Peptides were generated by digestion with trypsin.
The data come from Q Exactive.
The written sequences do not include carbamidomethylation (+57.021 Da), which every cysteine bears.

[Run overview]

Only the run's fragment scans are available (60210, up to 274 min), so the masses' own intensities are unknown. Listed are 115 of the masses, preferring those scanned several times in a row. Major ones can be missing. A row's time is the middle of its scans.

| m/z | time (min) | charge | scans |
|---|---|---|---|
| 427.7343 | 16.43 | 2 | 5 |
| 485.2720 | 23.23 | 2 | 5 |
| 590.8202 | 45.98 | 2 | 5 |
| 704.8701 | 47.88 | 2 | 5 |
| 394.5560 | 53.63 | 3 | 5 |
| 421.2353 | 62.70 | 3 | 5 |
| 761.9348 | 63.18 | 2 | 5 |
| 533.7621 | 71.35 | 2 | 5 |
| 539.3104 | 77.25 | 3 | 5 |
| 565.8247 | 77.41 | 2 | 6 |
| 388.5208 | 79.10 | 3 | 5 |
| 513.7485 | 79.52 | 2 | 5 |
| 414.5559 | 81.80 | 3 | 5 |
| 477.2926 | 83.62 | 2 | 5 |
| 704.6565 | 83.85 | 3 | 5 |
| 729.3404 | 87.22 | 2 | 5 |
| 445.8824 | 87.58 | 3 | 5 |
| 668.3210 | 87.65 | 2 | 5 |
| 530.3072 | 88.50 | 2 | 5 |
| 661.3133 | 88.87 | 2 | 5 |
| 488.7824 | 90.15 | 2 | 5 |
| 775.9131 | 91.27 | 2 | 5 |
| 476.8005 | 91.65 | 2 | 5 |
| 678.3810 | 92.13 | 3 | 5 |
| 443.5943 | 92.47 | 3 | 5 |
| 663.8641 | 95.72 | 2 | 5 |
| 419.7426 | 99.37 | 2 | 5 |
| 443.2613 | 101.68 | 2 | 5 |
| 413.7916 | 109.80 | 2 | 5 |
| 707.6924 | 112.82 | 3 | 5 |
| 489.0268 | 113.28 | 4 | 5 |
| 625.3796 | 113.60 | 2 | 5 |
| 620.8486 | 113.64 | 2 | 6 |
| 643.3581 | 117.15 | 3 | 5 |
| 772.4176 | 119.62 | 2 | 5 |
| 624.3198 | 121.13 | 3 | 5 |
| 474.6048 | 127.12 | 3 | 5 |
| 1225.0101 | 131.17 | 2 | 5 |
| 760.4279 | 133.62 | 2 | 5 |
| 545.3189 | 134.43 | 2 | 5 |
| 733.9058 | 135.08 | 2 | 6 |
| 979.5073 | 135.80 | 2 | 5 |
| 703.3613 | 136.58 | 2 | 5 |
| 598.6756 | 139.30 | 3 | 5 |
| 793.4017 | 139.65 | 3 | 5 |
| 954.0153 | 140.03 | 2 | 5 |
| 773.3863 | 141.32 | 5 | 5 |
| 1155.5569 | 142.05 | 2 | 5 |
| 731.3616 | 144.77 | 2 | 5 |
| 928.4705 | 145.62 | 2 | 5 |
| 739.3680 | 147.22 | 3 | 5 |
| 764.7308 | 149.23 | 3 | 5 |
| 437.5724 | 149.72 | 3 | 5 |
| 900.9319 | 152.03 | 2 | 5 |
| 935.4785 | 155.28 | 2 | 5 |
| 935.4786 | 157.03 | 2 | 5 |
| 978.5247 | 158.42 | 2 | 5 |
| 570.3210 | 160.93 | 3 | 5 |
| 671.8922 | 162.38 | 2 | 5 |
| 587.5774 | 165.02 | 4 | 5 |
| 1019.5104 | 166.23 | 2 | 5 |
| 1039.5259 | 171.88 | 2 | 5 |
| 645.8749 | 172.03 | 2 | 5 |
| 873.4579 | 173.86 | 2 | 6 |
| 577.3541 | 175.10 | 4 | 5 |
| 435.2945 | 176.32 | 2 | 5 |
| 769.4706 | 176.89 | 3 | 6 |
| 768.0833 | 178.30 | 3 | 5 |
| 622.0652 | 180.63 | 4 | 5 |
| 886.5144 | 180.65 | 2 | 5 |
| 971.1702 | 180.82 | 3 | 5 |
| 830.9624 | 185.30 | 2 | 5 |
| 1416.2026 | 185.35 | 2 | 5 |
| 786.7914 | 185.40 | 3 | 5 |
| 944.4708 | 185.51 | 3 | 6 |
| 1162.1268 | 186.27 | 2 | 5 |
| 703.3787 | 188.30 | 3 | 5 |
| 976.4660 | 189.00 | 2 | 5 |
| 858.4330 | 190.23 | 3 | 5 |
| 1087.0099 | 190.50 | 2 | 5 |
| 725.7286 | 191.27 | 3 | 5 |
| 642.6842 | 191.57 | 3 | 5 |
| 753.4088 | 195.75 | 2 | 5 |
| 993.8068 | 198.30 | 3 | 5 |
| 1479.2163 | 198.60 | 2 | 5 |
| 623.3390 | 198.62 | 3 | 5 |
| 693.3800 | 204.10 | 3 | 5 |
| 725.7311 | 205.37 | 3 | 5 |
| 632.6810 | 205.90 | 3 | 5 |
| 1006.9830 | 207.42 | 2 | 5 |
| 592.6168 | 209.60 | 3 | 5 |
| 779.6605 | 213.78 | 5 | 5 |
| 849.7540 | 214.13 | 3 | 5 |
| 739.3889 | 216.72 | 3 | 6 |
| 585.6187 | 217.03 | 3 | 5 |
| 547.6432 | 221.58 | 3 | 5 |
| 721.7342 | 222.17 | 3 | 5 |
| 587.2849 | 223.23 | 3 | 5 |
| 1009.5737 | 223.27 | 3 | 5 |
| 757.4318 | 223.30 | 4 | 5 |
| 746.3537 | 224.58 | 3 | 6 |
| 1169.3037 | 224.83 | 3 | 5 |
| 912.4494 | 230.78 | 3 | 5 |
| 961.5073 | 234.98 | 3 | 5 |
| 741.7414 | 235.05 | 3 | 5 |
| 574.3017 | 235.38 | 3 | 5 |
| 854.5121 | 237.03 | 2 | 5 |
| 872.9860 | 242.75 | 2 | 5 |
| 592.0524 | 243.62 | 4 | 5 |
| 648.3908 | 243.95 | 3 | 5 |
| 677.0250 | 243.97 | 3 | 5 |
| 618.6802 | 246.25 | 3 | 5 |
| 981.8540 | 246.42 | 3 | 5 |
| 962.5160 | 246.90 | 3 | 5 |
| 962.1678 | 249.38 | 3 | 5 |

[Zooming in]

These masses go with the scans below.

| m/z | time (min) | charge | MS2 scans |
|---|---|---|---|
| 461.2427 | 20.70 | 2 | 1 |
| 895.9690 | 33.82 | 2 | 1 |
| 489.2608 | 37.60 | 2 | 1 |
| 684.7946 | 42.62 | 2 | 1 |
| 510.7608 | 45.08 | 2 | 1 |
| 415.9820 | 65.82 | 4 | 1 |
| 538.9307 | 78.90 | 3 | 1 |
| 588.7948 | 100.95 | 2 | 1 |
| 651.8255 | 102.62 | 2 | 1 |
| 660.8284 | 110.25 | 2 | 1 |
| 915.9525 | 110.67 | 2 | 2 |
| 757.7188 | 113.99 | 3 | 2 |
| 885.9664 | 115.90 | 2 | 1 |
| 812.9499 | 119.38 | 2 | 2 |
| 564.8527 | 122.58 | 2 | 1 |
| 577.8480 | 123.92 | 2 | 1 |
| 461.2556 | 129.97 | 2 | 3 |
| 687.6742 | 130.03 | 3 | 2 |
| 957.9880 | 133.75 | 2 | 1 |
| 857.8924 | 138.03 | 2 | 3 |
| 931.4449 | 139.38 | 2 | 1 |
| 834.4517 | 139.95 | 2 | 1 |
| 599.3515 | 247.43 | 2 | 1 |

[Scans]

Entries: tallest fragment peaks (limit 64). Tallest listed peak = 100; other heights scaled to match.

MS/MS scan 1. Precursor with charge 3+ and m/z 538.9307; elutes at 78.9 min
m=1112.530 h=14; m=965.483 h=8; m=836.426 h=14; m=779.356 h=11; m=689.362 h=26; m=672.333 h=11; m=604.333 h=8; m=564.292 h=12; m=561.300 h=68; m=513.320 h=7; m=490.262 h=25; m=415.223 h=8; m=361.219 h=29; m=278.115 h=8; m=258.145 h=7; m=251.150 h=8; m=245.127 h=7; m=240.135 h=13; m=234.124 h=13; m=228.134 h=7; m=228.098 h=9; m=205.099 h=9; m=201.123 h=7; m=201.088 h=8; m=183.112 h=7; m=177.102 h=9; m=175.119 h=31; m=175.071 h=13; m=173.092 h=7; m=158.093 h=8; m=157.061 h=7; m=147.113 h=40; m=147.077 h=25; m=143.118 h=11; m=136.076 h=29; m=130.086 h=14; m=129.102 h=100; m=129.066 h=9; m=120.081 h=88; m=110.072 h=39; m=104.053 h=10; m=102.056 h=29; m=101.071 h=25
Ion assignments: 175.119 is y1; 361.219 is y3; 490.262 is y4; 561.300 is y5; 689.362 is y6; 836.426 is y7; 1112.530 is y9; 175.071 is b2; 779.356 is b7; 158.093 is y1-NH3; 245.127 is y2-NH3; 672.333 is y6-NH3; 157.061 is b2-H2O; 228.098 is b3-H2O; 147.077 is a2; 173.092 is int(AE-CO); 201.088 is int(AE); 240.135 is int(EK-H2O); 258.145 is int(EK); 101.071 is Q immonium; 102.056 is E immonium; 120.081 is F immonium
Likeliest peptide: SSAEKFEFQAEVSR
Match confidence: confident
Close rivals: none

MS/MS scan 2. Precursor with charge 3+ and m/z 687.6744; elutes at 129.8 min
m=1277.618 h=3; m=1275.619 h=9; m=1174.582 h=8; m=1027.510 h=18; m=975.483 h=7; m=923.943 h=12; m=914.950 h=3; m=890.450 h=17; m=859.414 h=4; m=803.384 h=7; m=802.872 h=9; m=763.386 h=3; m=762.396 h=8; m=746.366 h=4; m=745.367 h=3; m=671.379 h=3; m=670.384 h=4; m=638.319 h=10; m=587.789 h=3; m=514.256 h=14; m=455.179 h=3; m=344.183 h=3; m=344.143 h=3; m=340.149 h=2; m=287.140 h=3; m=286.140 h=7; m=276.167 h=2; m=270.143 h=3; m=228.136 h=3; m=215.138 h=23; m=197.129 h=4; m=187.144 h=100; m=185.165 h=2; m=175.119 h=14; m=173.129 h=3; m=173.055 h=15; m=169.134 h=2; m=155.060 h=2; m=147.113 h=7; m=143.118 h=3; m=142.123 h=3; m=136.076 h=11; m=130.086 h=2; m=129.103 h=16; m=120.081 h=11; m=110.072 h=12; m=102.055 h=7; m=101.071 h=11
Ion assignments: 175.119 is y1; 276.167 is y2; 762.396 is y6; 890.450 is y7; 1027.510 is y8; 514.256 is y8++; 1174.582 is y9; 587.789 is y9++; 1275.619 is y10; 638.319 is y10++; 745.367 is y12++; 802.872 is y13++; 859.414 is y14++; 923.943 is y15++; 215.138 is b2; 344.183 is b3; 914.950 is y15-H2O++; 197.129 is b2-H2O; 187.144 is a2; 228.136 is int(NL); 344.143 is int(LDD); 101.071 is Q immonium; 102.055 is E immonium; 110.072 is H immonium; 120.081 is F immonium
Likeliest peptide: TIELDDVTFHQCVNLTR
Match confidence: confident
Close rivals: none

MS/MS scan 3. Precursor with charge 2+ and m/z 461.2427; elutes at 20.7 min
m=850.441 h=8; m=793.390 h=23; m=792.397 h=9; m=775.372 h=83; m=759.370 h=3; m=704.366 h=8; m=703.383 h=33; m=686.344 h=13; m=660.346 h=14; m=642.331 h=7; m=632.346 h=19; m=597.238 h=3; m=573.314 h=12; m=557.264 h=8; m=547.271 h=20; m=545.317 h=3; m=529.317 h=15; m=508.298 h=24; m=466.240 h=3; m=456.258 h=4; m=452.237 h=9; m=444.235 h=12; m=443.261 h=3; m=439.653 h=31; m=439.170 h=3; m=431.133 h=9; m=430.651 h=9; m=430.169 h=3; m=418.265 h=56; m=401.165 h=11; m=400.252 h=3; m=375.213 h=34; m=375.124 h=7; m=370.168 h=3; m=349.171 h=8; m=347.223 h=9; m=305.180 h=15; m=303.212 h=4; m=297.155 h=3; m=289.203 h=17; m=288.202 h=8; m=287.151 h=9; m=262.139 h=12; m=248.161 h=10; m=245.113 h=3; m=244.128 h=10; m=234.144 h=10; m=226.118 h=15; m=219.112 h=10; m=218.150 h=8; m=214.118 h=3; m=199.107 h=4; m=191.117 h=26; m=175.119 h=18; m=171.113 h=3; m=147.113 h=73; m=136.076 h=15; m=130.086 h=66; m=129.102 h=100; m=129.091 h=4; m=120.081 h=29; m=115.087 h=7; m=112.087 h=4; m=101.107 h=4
Ion assignments: 147.113 is y1; 262.139 is y2; 349.171 is y3; 547.271 is y5; 850.441 is y7; 219.112 is b2; 375.213 is b3; 573.314 is b5; 660.346 is b6; 775.372 is b7; 129.102 is y1-H2O; 130.086 is y1-NH3; 244.128 is y2-H2O; 245.113 is y2-NH3; 686.344 is y6-NH3; 642.331 is b6-H2O; 191.117 is a2; 545.317 is a5; 452.237 is prec-H2O++; 171.113 is int(PT-CO); 199.107 is int(PT); 401.165 is int(PTSD); 101.107 is K immonium; 112.087 is R-NH3 immonium; 120.081 is F immonium
Likeliest peptide: AFRPTSDK
Match confidence: confident
Close rivals: none

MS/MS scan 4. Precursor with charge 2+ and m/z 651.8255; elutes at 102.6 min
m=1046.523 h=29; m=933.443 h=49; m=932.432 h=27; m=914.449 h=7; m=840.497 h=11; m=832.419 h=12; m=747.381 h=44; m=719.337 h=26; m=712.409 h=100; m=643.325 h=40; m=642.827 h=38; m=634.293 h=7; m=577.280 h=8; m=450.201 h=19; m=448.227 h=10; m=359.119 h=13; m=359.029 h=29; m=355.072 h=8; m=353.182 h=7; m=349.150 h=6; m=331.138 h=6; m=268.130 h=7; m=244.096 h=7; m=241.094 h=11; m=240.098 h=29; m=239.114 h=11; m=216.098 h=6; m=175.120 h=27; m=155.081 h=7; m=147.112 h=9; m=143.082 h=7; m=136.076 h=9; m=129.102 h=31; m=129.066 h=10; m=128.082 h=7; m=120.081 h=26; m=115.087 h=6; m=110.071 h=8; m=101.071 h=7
Ion assignments: 175.120 is y1; 448.227 is y3; 577.280 is y4; 747.381 is y6; 933.443 is y8; 1046.523 is y9; 239.114 is b2-H2O; 240.098 is b2-NH3; 353.182 is b3-NH3; 101.071 is a1; 642.827 is prec-H2O++; 643.325 is prec-H2O++ iso1
Likeliest peptide: QQLGEGLESWR
Match confidence: confident
Close rivals: none

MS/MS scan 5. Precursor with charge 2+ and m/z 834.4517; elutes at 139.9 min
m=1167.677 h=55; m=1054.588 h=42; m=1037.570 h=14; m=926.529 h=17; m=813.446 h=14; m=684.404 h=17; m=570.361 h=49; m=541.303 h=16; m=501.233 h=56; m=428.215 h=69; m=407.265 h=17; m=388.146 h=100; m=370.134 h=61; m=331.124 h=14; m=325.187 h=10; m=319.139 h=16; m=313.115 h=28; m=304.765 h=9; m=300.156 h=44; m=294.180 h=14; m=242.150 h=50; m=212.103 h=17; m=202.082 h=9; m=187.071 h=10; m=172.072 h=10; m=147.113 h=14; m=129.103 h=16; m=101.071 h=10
Ion assignments: 147.113 is y1; 570.361 is y5; 684.404 is y6; 813.446 is y7; 926.529 is y8; 1054.588 is y9; 1167.677 is y10; 202.082 is b2; 331.124 is b3; 388.146 is b4; 501.233 is b5; 129.103 is y1-H2O; 1037.570 is y9-NH3; 313.115 is b3-H2O; 370.134 is b4-H2O; 187.071 is int(EG); 212.103 is int(NP); 242.150 is int(IQ); 300.156 is int(EGL); 325.187 is int(PNL); 101.071 is Q immonium
Likeliest peptide: [+43.0058]-GTEGLIQIENPNLVK
Match confidence: probable
Close rivals: none

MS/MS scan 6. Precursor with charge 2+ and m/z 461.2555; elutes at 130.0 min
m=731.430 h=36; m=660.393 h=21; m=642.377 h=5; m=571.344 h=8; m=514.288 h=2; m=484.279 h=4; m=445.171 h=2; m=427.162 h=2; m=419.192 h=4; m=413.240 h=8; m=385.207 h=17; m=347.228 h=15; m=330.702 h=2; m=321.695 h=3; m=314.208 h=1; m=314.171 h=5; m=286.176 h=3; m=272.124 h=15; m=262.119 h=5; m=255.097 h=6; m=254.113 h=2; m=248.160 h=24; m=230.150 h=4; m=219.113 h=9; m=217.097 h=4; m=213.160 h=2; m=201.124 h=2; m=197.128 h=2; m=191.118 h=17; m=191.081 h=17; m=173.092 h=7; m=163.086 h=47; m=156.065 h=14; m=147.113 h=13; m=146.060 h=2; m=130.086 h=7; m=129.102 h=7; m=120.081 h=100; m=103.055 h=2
Ion assignments: no ion series assigned
Likeliest peptide: no peptide assigned

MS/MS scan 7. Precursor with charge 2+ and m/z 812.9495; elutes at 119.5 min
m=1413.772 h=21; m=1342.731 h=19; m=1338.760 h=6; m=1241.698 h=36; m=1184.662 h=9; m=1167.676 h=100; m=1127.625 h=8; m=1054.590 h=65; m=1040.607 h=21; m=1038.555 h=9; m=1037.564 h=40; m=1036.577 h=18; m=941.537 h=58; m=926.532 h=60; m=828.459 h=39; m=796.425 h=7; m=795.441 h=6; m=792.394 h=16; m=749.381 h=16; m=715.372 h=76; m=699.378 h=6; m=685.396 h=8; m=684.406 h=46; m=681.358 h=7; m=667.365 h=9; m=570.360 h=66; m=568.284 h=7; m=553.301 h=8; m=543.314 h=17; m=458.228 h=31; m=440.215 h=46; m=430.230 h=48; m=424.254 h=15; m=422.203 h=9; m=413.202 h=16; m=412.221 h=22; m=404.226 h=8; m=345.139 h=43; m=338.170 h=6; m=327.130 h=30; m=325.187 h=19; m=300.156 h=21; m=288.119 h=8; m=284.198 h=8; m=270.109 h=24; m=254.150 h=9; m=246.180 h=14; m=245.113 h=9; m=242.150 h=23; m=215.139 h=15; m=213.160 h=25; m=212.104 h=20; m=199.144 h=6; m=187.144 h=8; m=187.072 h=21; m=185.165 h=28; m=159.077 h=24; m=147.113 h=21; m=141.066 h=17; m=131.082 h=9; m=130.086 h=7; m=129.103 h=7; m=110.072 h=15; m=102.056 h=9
Compared with scan 5, the neutral mass is about 43.00 Da lighter. Shared peaks include that scan's y1, y5, y6, y8, y9 and y10. Shifted by that mass: that scan's b2 to 159.077, b3 to 288.119, b4 to 345.139, b5 to 458.228.
Ion assignments: 147.113 is y1; 246.180 is y2; 570.360 is y5; 684.406 is y6; 926.532 is y8; 1054.590 is y9; 1167.676 is y10; 159.077 is b2; 288.119 is b3; 345.139 is b4; 458.228 is b5; 699.378 is b7; 129.103 is y1-H2O; 130.086 is y1-NH3; 795.441 is y7-H2O; 796.425 is y7-NH3; 1036.577 is y9-H2O; 1037.564 is y9-NH3; 141.066 is b2-H2O; 270.109 is b3-H2O; 327.130 is b4-H2O; 440.215 is b5-H2O; 553.301 is b6-H2O; 681.358 is b7-H2O; 131.082 is a2; 430.230 is a5; 185.165 is int(LV-CO); 187.072 is int(EG); 212.104 is int(NP); 213.160 is int(LV); 242.150 is int(IQ); 284.198 is int(GLI); 300.156 is int(EGL); 325.187 is int(PNL); 424.254 is int(PNLV); 102.056 is E immonium
Likeliest peptide: GTEGLIQIENPNLVK
Match confidence: confident
Close rivals: none

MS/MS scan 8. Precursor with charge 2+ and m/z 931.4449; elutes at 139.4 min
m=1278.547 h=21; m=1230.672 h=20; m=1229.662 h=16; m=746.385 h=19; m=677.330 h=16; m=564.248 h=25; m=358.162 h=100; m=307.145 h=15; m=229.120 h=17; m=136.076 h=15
Ion assignments: 307.145 is y2; 564.248 is y4; 677.330 is y5; 1278.547 is y10; 358.162 is b3; 229.120 is int(DL)
Likeliest peptide: LEDLLDEDEIIQECK
Match confidence: probable
Close rivals: none

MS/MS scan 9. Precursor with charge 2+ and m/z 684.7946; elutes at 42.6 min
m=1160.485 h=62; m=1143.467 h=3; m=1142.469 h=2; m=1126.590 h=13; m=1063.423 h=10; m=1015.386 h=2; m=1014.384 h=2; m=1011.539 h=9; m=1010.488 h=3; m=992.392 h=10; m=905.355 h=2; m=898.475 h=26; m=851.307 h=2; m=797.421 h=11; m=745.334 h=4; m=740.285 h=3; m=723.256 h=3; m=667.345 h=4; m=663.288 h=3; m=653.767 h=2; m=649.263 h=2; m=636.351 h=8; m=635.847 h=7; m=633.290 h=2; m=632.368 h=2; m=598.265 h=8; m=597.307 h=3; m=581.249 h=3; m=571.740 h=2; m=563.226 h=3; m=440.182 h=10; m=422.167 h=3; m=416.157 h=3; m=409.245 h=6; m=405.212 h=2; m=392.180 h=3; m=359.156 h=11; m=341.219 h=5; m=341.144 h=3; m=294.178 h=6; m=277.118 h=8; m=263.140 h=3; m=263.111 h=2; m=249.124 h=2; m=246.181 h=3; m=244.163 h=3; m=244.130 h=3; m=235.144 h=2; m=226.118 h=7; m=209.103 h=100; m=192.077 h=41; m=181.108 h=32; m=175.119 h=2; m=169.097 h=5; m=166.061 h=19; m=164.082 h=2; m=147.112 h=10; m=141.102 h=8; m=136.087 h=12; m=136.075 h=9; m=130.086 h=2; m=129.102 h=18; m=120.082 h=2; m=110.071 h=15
Ion assignments: 147.112 is y1; 598.265 is y4; 745.334 is y5; 905.355 is y6; 992.392 is y7; 1063.423 is y8; 1160.485 is y9; 209.103 is b2; 129.102 is y1-H2O; 130.086 is y1-NH3; 1142.469 is y9-H2O; 1143.467 is y9-NH3; 571.740 is y9-H2O++; 181.108 is a2; 141.102 is int(PA-CO); 169.097 is int(PA); 416.157 is int(PASC); 563.226 is int(PASCF); 723.256 is int(PASCFC); 110.071 is H immonium; 120.082 is F immonium; 136.075 is Y immonium
Likeliest peptide: AHPASCFCQYK
Match confidence: confident
Close rivals: none

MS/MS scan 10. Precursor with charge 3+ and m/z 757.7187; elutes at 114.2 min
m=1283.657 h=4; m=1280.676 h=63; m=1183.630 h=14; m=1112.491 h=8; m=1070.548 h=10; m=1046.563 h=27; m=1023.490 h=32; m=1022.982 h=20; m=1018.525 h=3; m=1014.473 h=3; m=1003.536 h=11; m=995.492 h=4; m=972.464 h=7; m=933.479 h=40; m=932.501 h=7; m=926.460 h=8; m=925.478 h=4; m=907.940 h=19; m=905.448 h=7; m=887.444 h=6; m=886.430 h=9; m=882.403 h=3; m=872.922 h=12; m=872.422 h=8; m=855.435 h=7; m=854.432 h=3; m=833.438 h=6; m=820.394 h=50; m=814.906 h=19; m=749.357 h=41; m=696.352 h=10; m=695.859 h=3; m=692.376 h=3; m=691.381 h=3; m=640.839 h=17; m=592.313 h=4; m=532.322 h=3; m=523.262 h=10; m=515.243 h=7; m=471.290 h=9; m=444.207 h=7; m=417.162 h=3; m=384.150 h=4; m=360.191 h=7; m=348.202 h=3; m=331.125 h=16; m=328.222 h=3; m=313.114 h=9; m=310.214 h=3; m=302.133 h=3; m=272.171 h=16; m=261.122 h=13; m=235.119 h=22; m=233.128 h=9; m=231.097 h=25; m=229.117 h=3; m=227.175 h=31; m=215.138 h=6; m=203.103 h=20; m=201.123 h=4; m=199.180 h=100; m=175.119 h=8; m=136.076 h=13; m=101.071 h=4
Ion assignments: 175.119 is y1; 523.262 is y4; 749.357 is y6; 820.394 is y7; 933.479 is y8; 1046.563 is y9; 1183.630 is y10; 592.313 is y10++; 1280.676 is y11; 640.839 is y11++; 814.906 is y14++; 872.422 is y15++; 907.940 is y16++; 972.464 is y17++; 1022.982 is y18++; 227.175 is b2; 328.222 is b3; 695.859 is y12-H2O++; 696.352 is y12-NH3++; 1014.473 is y18-NH3++; 310.214 is b3-H2O; 199.180 is a2; 203.103 is int(TE-CO); 215.138 is int(IT); 231.097 is int(TE); 235.119 is int(PH); 302.133 is int(TEA); 348.202 is int(PHL); 417.162 is int(TEAD); 532.322 is int(PHLIA); 101.071 is Q immonium; 136.076 is Y immonium; 872.922 is y15++ iso1; 1023.490 is y18++ iso1
Likeliest peptide: LITEADGYQPHLIAPEQGYR
Match confidence: confident
Close rivals: none

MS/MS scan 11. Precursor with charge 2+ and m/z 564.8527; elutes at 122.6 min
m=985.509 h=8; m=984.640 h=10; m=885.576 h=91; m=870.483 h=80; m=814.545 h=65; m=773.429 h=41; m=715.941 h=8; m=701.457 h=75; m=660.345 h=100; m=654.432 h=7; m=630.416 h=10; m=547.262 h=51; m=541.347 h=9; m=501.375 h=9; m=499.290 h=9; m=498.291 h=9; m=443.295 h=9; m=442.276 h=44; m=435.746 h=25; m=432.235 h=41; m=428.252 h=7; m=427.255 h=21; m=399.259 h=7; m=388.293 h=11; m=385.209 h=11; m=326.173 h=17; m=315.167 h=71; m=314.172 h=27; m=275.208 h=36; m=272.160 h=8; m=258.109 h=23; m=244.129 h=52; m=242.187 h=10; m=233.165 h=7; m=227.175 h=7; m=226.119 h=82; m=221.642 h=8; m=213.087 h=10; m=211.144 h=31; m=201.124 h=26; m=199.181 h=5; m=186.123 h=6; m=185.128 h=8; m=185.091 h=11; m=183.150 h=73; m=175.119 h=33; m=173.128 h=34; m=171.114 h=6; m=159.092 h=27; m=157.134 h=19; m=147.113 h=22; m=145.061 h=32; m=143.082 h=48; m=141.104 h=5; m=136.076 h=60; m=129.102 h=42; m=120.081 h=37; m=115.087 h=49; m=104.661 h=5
Ion assignments: 147.113 is y1; 275.208 is y2; 388.293 is y3; 501.375 is y4; 630.416 is y5; 701.457 is y6; 814.545 is y7; 885.576 is y8; 443.295 is y8++; 984.640 is y9; 145.061 is b1; 244.129 is b2; 315.167 is b3; 428.252 is b4; 499.290 is b5; 129.102 is y1-H2O; 399.259 is y7-NH3++; 226.119 is b2-H2O; 314.172 is int(IAE); 385.209 is int(AIAE); 427.255 is int(IAEI)
Likeliest peptide: [+43.0058]-TVAIAEIIKK
Match confidence: probable
Close rivals: none

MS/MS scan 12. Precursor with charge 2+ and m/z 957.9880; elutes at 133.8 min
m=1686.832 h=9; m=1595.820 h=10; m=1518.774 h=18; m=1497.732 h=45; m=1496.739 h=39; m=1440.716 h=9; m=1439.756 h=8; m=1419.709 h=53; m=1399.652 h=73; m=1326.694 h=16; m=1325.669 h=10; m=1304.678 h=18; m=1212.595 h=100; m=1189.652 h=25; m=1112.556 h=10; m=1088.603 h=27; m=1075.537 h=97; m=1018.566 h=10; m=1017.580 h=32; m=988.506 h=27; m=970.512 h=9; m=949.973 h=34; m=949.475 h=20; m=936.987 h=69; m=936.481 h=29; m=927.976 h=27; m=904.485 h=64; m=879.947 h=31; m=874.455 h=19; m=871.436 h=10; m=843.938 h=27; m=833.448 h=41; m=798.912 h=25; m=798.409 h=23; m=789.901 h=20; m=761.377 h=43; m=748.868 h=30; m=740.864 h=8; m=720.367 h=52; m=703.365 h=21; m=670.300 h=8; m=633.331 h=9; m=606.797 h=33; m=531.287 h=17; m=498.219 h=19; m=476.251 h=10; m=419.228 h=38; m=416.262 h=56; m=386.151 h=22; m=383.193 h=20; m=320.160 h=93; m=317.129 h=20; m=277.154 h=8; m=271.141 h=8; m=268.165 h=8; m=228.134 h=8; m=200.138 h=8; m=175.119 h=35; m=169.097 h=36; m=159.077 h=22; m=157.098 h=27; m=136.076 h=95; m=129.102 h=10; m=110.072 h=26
Ion assignments: 175.119 is y1; 416.262 is y3; 531.287 is y4; 761.377 is y6; 874.455 is y7; 988.506 is y8; 1075.537 is y9; 1212.595 is y10; 606.797 is y10++; 1325.669 is y11; 720.367 is y12++; 1496.739 is y13; 748.868 is y13++; 1595.820 is y14; 798.409 is y14++; 879.947 is y15++; 157.098 is b1; 320.160 is b2; 419.228 is b3; 476.251 is b4; 703.365 is b6; 970.512 is y8-H2O; 789.901 is y14-NH3++; 871.436 is y15-NH3++; 129.102 is a1; 949.475 is prec-NH3++; 200.138 is int(NL-CO); 228.134 is int(NL); 271.141 is int(VGN); 110.072 is H immonium; 136.076 is Y immonium; 798.912 is y14++ iso1; 949.973 is prec-NH3++ iso1; 1497.732 is y13 iso1
Likeliest peptide: [+43.0058]-LYVGNLHSNITEDQLR
Match confidence: probable
Close rivals: none

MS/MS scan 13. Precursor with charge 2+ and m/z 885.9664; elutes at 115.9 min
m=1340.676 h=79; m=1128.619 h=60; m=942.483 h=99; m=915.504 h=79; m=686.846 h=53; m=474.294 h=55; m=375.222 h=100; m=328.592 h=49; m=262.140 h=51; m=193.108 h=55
Ion assignments: 262.140 is y2; 375.222 is y3; 474.294 is y4; 915.504 is y8; 1128.619 is y10
Likeliest peptide: LTENGQNVDLNVVLDK
Match confidence: probable
Close rivals: none

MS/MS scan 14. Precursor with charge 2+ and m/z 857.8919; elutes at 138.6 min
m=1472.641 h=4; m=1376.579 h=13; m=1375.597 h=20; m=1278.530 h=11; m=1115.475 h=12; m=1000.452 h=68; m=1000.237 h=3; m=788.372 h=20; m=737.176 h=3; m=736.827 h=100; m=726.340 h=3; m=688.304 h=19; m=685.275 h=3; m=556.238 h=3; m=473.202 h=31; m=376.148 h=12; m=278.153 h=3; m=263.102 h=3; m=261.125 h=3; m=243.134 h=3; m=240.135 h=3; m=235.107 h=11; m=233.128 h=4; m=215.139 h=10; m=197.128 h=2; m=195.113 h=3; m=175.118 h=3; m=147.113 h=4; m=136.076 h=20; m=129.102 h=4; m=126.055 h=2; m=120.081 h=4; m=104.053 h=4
Ion assignments: 175.118 is y1; 788.372 is y5; 1000.452 is y7; 1115.475 is y8; 1278.530 is y9; 1375.597 is y10; 688.304 is y10++; 1472.641 is y11; 736.827 is y11++; 243.134 is b2; 215.139 is a2; 195.113 is int(PP); 233.128 is int(PY-CO); 261.125 is int(PY); 376.148 is int(PYD); 473.202 is int(PPYD); 136.076 is Y immonium
Likeliest peptide: ELPPYDPDWYYTR
Match confidence: confident
Close rivals: none

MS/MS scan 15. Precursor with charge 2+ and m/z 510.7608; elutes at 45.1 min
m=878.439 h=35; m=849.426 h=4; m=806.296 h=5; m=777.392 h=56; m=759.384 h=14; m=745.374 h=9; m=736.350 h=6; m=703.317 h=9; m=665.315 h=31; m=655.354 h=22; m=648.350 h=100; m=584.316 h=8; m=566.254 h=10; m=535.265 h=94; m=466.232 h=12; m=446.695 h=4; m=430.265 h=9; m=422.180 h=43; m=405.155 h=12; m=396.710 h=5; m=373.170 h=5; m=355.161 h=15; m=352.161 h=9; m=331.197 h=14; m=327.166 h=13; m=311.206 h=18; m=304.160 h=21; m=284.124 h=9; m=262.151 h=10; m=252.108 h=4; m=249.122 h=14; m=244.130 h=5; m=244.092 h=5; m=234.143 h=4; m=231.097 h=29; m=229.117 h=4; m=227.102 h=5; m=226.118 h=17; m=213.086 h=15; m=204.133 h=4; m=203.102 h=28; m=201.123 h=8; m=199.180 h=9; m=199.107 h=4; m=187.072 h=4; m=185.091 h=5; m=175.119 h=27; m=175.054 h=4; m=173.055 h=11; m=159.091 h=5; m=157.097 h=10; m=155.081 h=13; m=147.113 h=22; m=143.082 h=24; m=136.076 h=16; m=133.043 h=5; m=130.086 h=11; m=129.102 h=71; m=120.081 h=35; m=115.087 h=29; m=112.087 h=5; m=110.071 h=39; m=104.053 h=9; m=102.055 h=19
Ion assignments: 175.119 is y1; 262.151 is y2; 422.180 is y3; 535.265 is y4; 648.350 is y5; 777.392 is y6; 878.439 is y7; 143.082 is b2; 244.130 is b3; 373.170 is b4; 405.155 is y3-NH3; 466.232 is y8-H2O++; 226.118 is b3-H2O; 355.161 is b4-H2O; 115.087 is a2; 203.102 is int(TE-CO); 213.086 is int(TE-H2O); 231.097 is int(TE); 102.055 is E immonium; 112.087 is R-NH3 immonium; 133.043 is C(cam) immonium
Likeliest peptide: AATEIICSR
Match confidence: confident
Close rivals: none

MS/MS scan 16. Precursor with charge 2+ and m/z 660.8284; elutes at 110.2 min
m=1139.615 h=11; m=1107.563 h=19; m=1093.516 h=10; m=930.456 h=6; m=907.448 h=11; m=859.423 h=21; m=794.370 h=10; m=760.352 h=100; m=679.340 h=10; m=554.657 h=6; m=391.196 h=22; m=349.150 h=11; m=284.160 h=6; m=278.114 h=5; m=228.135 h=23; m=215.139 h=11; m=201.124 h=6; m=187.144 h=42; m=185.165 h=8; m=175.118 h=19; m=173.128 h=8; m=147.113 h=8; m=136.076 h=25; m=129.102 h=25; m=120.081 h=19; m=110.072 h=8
Ion assignments: 175.118 is y1; 760.352 is y6; 859.423 is y7; 930.456 is y8; 1093.516 is y9; 228.135 is b2; 391.196 is b3; 278.114 is int(NY); 349.150 is int(NYA); 136.076 is Y immonium
Likeliest peptide: LNYAVPAACWR
Match confidence: probable
Close rivals: none
Likely co-fragmented peptide: TLSIIDSGVGMTK, charge 2, m/z 661.36; its peaks: 147.113 is y1; 215.139 is b2; 679.340 is y7; 794.370 is y8; 907.448 is y9; 1107.563 is y11

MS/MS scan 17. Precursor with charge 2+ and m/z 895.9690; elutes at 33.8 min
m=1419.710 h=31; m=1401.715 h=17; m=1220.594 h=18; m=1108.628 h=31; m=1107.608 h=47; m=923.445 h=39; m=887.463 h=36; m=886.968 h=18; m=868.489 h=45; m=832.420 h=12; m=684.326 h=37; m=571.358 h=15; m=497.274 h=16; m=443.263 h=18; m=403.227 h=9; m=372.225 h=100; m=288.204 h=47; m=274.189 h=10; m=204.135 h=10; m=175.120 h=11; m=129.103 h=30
Ion assignments: no ion series assigned
Likeliest peptide: no confident match

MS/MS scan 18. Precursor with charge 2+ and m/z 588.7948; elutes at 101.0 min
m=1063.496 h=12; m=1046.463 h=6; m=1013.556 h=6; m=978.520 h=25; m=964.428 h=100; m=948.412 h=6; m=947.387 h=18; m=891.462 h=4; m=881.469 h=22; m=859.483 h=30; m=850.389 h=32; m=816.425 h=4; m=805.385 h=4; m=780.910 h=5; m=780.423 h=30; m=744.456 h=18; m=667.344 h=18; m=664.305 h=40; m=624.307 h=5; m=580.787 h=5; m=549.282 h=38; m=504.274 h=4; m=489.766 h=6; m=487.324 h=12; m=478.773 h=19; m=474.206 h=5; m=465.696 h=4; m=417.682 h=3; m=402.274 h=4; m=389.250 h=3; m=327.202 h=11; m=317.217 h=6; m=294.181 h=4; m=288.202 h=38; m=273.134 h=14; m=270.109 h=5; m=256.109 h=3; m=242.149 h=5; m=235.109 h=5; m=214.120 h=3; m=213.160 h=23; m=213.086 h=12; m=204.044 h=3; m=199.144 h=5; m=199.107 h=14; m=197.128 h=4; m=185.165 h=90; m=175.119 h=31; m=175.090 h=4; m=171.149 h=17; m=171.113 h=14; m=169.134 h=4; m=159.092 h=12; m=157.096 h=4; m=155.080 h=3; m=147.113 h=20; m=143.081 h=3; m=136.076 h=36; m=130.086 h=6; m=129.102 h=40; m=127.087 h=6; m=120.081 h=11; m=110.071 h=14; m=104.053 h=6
Ion assignments: 175.119 is y1; 288.202 is y2; 389.250 is y3; 549.282 is y4; 664.305 is y5; 850.389 is y6; 964.428 is y7; 1063.496 is y8; 213.160 is b2; 327.202 is b3; 474.206 is y7-NH3++; 1046.463 is y8-NH3; 185.165 is a2; 214.120 is int(VN); 159.092 is W immonium
Likeliest peptide: LVNWDCTLR
Match confidence: confident
Close rivals: none

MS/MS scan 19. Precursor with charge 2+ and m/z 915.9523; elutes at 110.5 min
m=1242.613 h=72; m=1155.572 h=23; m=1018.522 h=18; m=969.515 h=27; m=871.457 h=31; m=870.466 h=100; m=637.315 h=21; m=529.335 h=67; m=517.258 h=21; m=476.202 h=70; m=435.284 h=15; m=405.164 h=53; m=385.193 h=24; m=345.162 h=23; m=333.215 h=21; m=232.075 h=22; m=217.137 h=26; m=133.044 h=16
Ion assignments: 333.215 is y3; 529.335 is y5; 870.466 is y8; 969.515 is y9; 1155.572 is y11; 1242.613 is y12; 405.164 is b3; 476.202 is b4; 217.137 is a2; 232.075 is int(CA); 345.162 is int(ICA); 133.044 is C(cam) immonium
Likeliest peptide: MICAISGEVPDEPVVSK
Match confidence: confident
Close rivals: none

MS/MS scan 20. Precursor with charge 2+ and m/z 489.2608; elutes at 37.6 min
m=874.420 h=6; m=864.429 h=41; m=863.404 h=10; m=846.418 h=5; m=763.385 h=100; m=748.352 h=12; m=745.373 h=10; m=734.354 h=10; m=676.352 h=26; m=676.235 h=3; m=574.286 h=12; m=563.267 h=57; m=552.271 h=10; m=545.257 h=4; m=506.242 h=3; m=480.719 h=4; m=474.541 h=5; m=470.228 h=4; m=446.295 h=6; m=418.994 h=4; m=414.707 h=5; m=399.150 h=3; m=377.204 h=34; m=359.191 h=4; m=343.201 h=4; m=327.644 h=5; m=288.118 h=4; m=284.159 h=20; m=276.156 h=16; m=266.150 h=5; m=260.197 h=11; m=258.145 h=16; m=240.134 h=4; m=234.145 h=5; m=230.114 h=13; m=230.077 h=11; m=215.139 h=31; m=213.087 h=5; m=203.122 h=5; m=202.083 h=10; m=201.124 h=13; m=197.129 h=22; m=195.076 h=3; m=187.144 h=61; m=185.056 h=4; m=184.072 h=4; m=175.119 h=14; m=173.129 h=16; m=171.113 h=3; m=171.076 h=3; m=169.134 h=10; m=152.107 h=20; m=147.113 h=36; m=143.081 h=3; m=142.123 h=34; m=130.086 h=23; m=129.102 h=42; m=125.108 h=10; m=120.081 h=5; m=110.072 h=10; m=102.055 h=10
Ion assignments: 147.113 is y1; 276.156 is y2; 377.204 is y3; 506.242 is y4; 563.267 is y5; 676.352 is y6; 763.385 is y7; 864.429 is y8; 215.139 is b2; 129.102 is y1-H2O; 130.086 is y1-NH3; 258.145 is y2-H2O; 359.191 is y3-H2O; 545.257 is y5-H2O; 745.373 is y7-H2O; 846.418 is y8-H2O; 197.129 is b2-H2O; 284.159 is b3-H2O; 187.144 is a2; 171.113 is int(LG); 173.129 is int(SL-CO); 201.124 is int(SL); 288.118 is int(GET); 102.055 is E immonium
Likeliest peptide: LTSLGETEK
Match confidence: confident
Close rivals: none

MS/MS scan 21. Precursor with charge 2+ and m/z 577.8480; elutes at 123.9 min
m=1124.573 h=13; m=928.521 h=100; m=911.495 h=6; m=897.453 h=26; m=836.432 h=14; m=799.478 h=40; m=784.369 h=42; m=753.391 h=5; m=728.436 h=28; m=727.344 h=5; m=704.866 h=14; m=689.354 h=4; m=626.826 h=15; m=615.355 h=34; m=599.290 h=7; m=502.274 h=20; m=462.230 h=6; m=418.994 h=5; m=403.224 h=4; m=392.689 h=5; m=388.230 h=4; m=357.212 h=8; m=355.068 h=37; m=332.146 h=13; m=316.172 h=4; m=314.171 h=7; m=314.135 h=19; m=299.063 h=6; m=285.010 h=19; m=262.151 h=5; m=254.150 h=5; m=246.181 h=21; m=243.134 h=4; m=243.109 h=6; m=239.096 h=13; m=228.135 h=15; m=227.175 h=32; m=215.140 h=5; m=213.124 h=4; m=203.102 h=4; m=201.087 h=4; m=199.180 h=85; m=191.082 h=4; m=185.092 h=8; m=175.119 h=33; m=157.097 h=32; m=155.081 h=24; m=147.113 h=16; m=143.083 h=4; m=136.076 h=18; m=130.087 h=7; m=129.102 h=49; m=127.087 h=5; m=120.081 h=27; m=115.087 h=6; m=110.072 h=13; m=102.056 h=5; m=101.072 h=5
Ion assignments: 175.119 is y1; 388.230 is y3; 502.274 is y4; 615.355 is y5; 728.436 is y6; 799.478 is y7; 928.521 is y8; 227.175 is b2; 911.495 is y8-NH3; 199.180 is a2; 314.171 is int(IEA); 102.056 is E immonium
Likeliest peptide: LIEALLNNVR
Match confidence: confident
Close rivals: none

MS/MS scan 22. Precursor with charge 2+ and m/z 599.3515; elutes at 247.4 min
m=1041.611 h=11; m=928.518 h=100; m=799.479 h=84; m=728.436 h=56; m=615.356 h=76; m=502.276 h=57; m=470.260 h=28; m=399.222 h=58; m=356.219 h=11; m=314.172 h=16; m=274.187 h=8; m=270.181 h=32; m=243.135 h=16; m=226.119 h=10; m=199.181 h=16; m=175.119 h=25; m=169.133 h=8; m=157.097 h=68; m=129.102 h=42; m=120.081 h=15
Relative to scan 21, the neutral mass is about 43.01 Da heavier. Recurring here: scan 21's y1, y4, y5, y6, y7 and y8. Shifted by that mass: that scan's b2 to 270.181.
Ion assignments: 175.119 is y1; 274.187 is y2; 502.276 is y4; 615.356 is y5; 728.436 is y6; 799.479 is y7; 928.518 is y8; 1041.611 is y9; 157.097 is b1; 270.181 is b2; 399.222 is b3; 470.260 is b4; 129.102 is a1; 243.135 is int(IE); 314.172 is int(IEA)
Likeliest peptide: [+43.0058]-LIEALLNNVR
Match confidence: probable
Close rivals: none

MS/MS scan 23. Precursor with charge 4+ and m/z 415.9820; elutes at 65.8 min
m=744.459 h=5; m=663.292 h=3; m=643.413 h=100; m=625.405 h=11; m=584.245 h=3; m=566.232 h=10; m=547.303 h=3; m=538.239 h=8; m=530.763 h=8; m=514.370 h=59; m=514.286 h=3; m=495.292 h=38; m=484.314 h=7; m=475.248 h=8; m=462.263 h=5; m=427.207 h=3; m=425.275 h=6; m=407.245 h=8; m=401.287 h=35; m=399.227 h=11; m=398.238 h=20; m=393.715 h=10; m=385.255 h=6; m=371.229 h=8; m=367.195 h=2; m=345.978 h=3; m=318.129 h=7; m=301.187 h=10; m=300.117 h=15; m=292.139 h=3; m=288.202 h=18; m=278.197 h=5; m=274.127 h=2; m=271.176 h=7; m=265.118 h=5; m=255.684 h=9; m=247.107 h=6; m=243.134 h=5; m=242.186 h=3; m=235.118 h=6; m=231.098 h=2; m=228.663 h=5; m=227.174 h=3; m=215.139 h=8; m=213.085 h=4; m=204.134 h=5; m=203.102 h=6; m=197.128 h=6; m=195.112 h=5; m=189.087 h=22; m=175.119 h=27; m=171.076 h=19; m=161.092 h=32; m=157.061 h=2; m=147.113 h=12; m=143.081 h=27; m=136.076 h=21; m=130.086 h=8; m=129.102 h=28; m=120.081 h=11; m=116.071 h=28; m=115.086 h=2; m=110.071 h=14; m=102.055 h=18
Ion assignments: 147.113 is y1; 204.134 is y2; 301.187 is y3; 398.238 is y4; 495.292 is y5; 393.715 is y8++; 475.248 is y9++; 242.186 is b2; 371.229 is b3; 484.314 is b4; 129.102 is y1-H2O; 130.086 is y1-NH3; 530.763 is y10-H2O++; 292.139 is int(GPH); 102.055 is E immonium; 110.071 is H immonium; 136.076 is Y immonium
Likeliest peptide: LKELVEYGPHPPPGK
Match confidence: confident
Close rivals: none

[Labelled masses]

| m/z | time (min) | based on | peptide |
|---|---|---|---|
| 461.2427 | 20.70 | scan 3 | AFRPTSDK |
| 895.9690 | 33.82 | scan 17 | unknown |
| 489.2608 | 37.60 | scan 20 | LTSLGETEK |
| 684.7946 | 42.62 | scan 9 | AHPASCFCQYK |
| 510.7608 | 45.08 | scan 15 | AATEIICSR |
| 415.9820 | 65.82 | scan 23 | LKELVEYGPHPPPGK |
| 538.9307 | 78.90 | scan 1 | SSAEKFEFQAEVSR |
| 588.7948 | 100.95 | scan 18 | LVNWDCTLR |
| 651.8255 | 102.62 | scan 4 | QQLGEGLESWR |
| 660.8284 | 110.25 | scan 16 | LNYAVPAACWR |
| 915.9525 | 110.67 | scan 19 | MICAISGEVPDEPVVSK |
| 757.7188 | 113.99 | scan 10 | LITEADGYQPHLIAPEQGYR |
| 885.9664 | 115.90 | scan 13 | LTENGQNVDLNVVLDK |
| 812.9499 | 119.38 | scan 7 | GTEGLIQIENPNLVK |
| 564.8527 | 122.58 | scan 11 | [+43.0058]-TVAIAEIIKK |
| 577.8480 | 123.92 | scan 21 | LIEALLNNVR |
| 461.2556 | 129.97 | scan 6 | unknown |
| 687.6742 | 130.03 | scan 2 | TIELDDVTFHQCVNLTR |
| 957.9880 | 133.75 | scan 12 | [+43.0058]-LYVGNLHSNITEDQLR |
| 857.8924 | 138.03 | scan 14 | ELPPYDPDWYYTR |
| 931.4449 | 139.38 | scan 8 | LEDLLDEDEIIQECK |
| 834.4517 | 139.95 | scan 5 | [+43.0058]-GTEGLIQIENPNLVK |
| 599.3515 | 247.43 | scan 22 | [+43.0058]-LIEALLNNVR |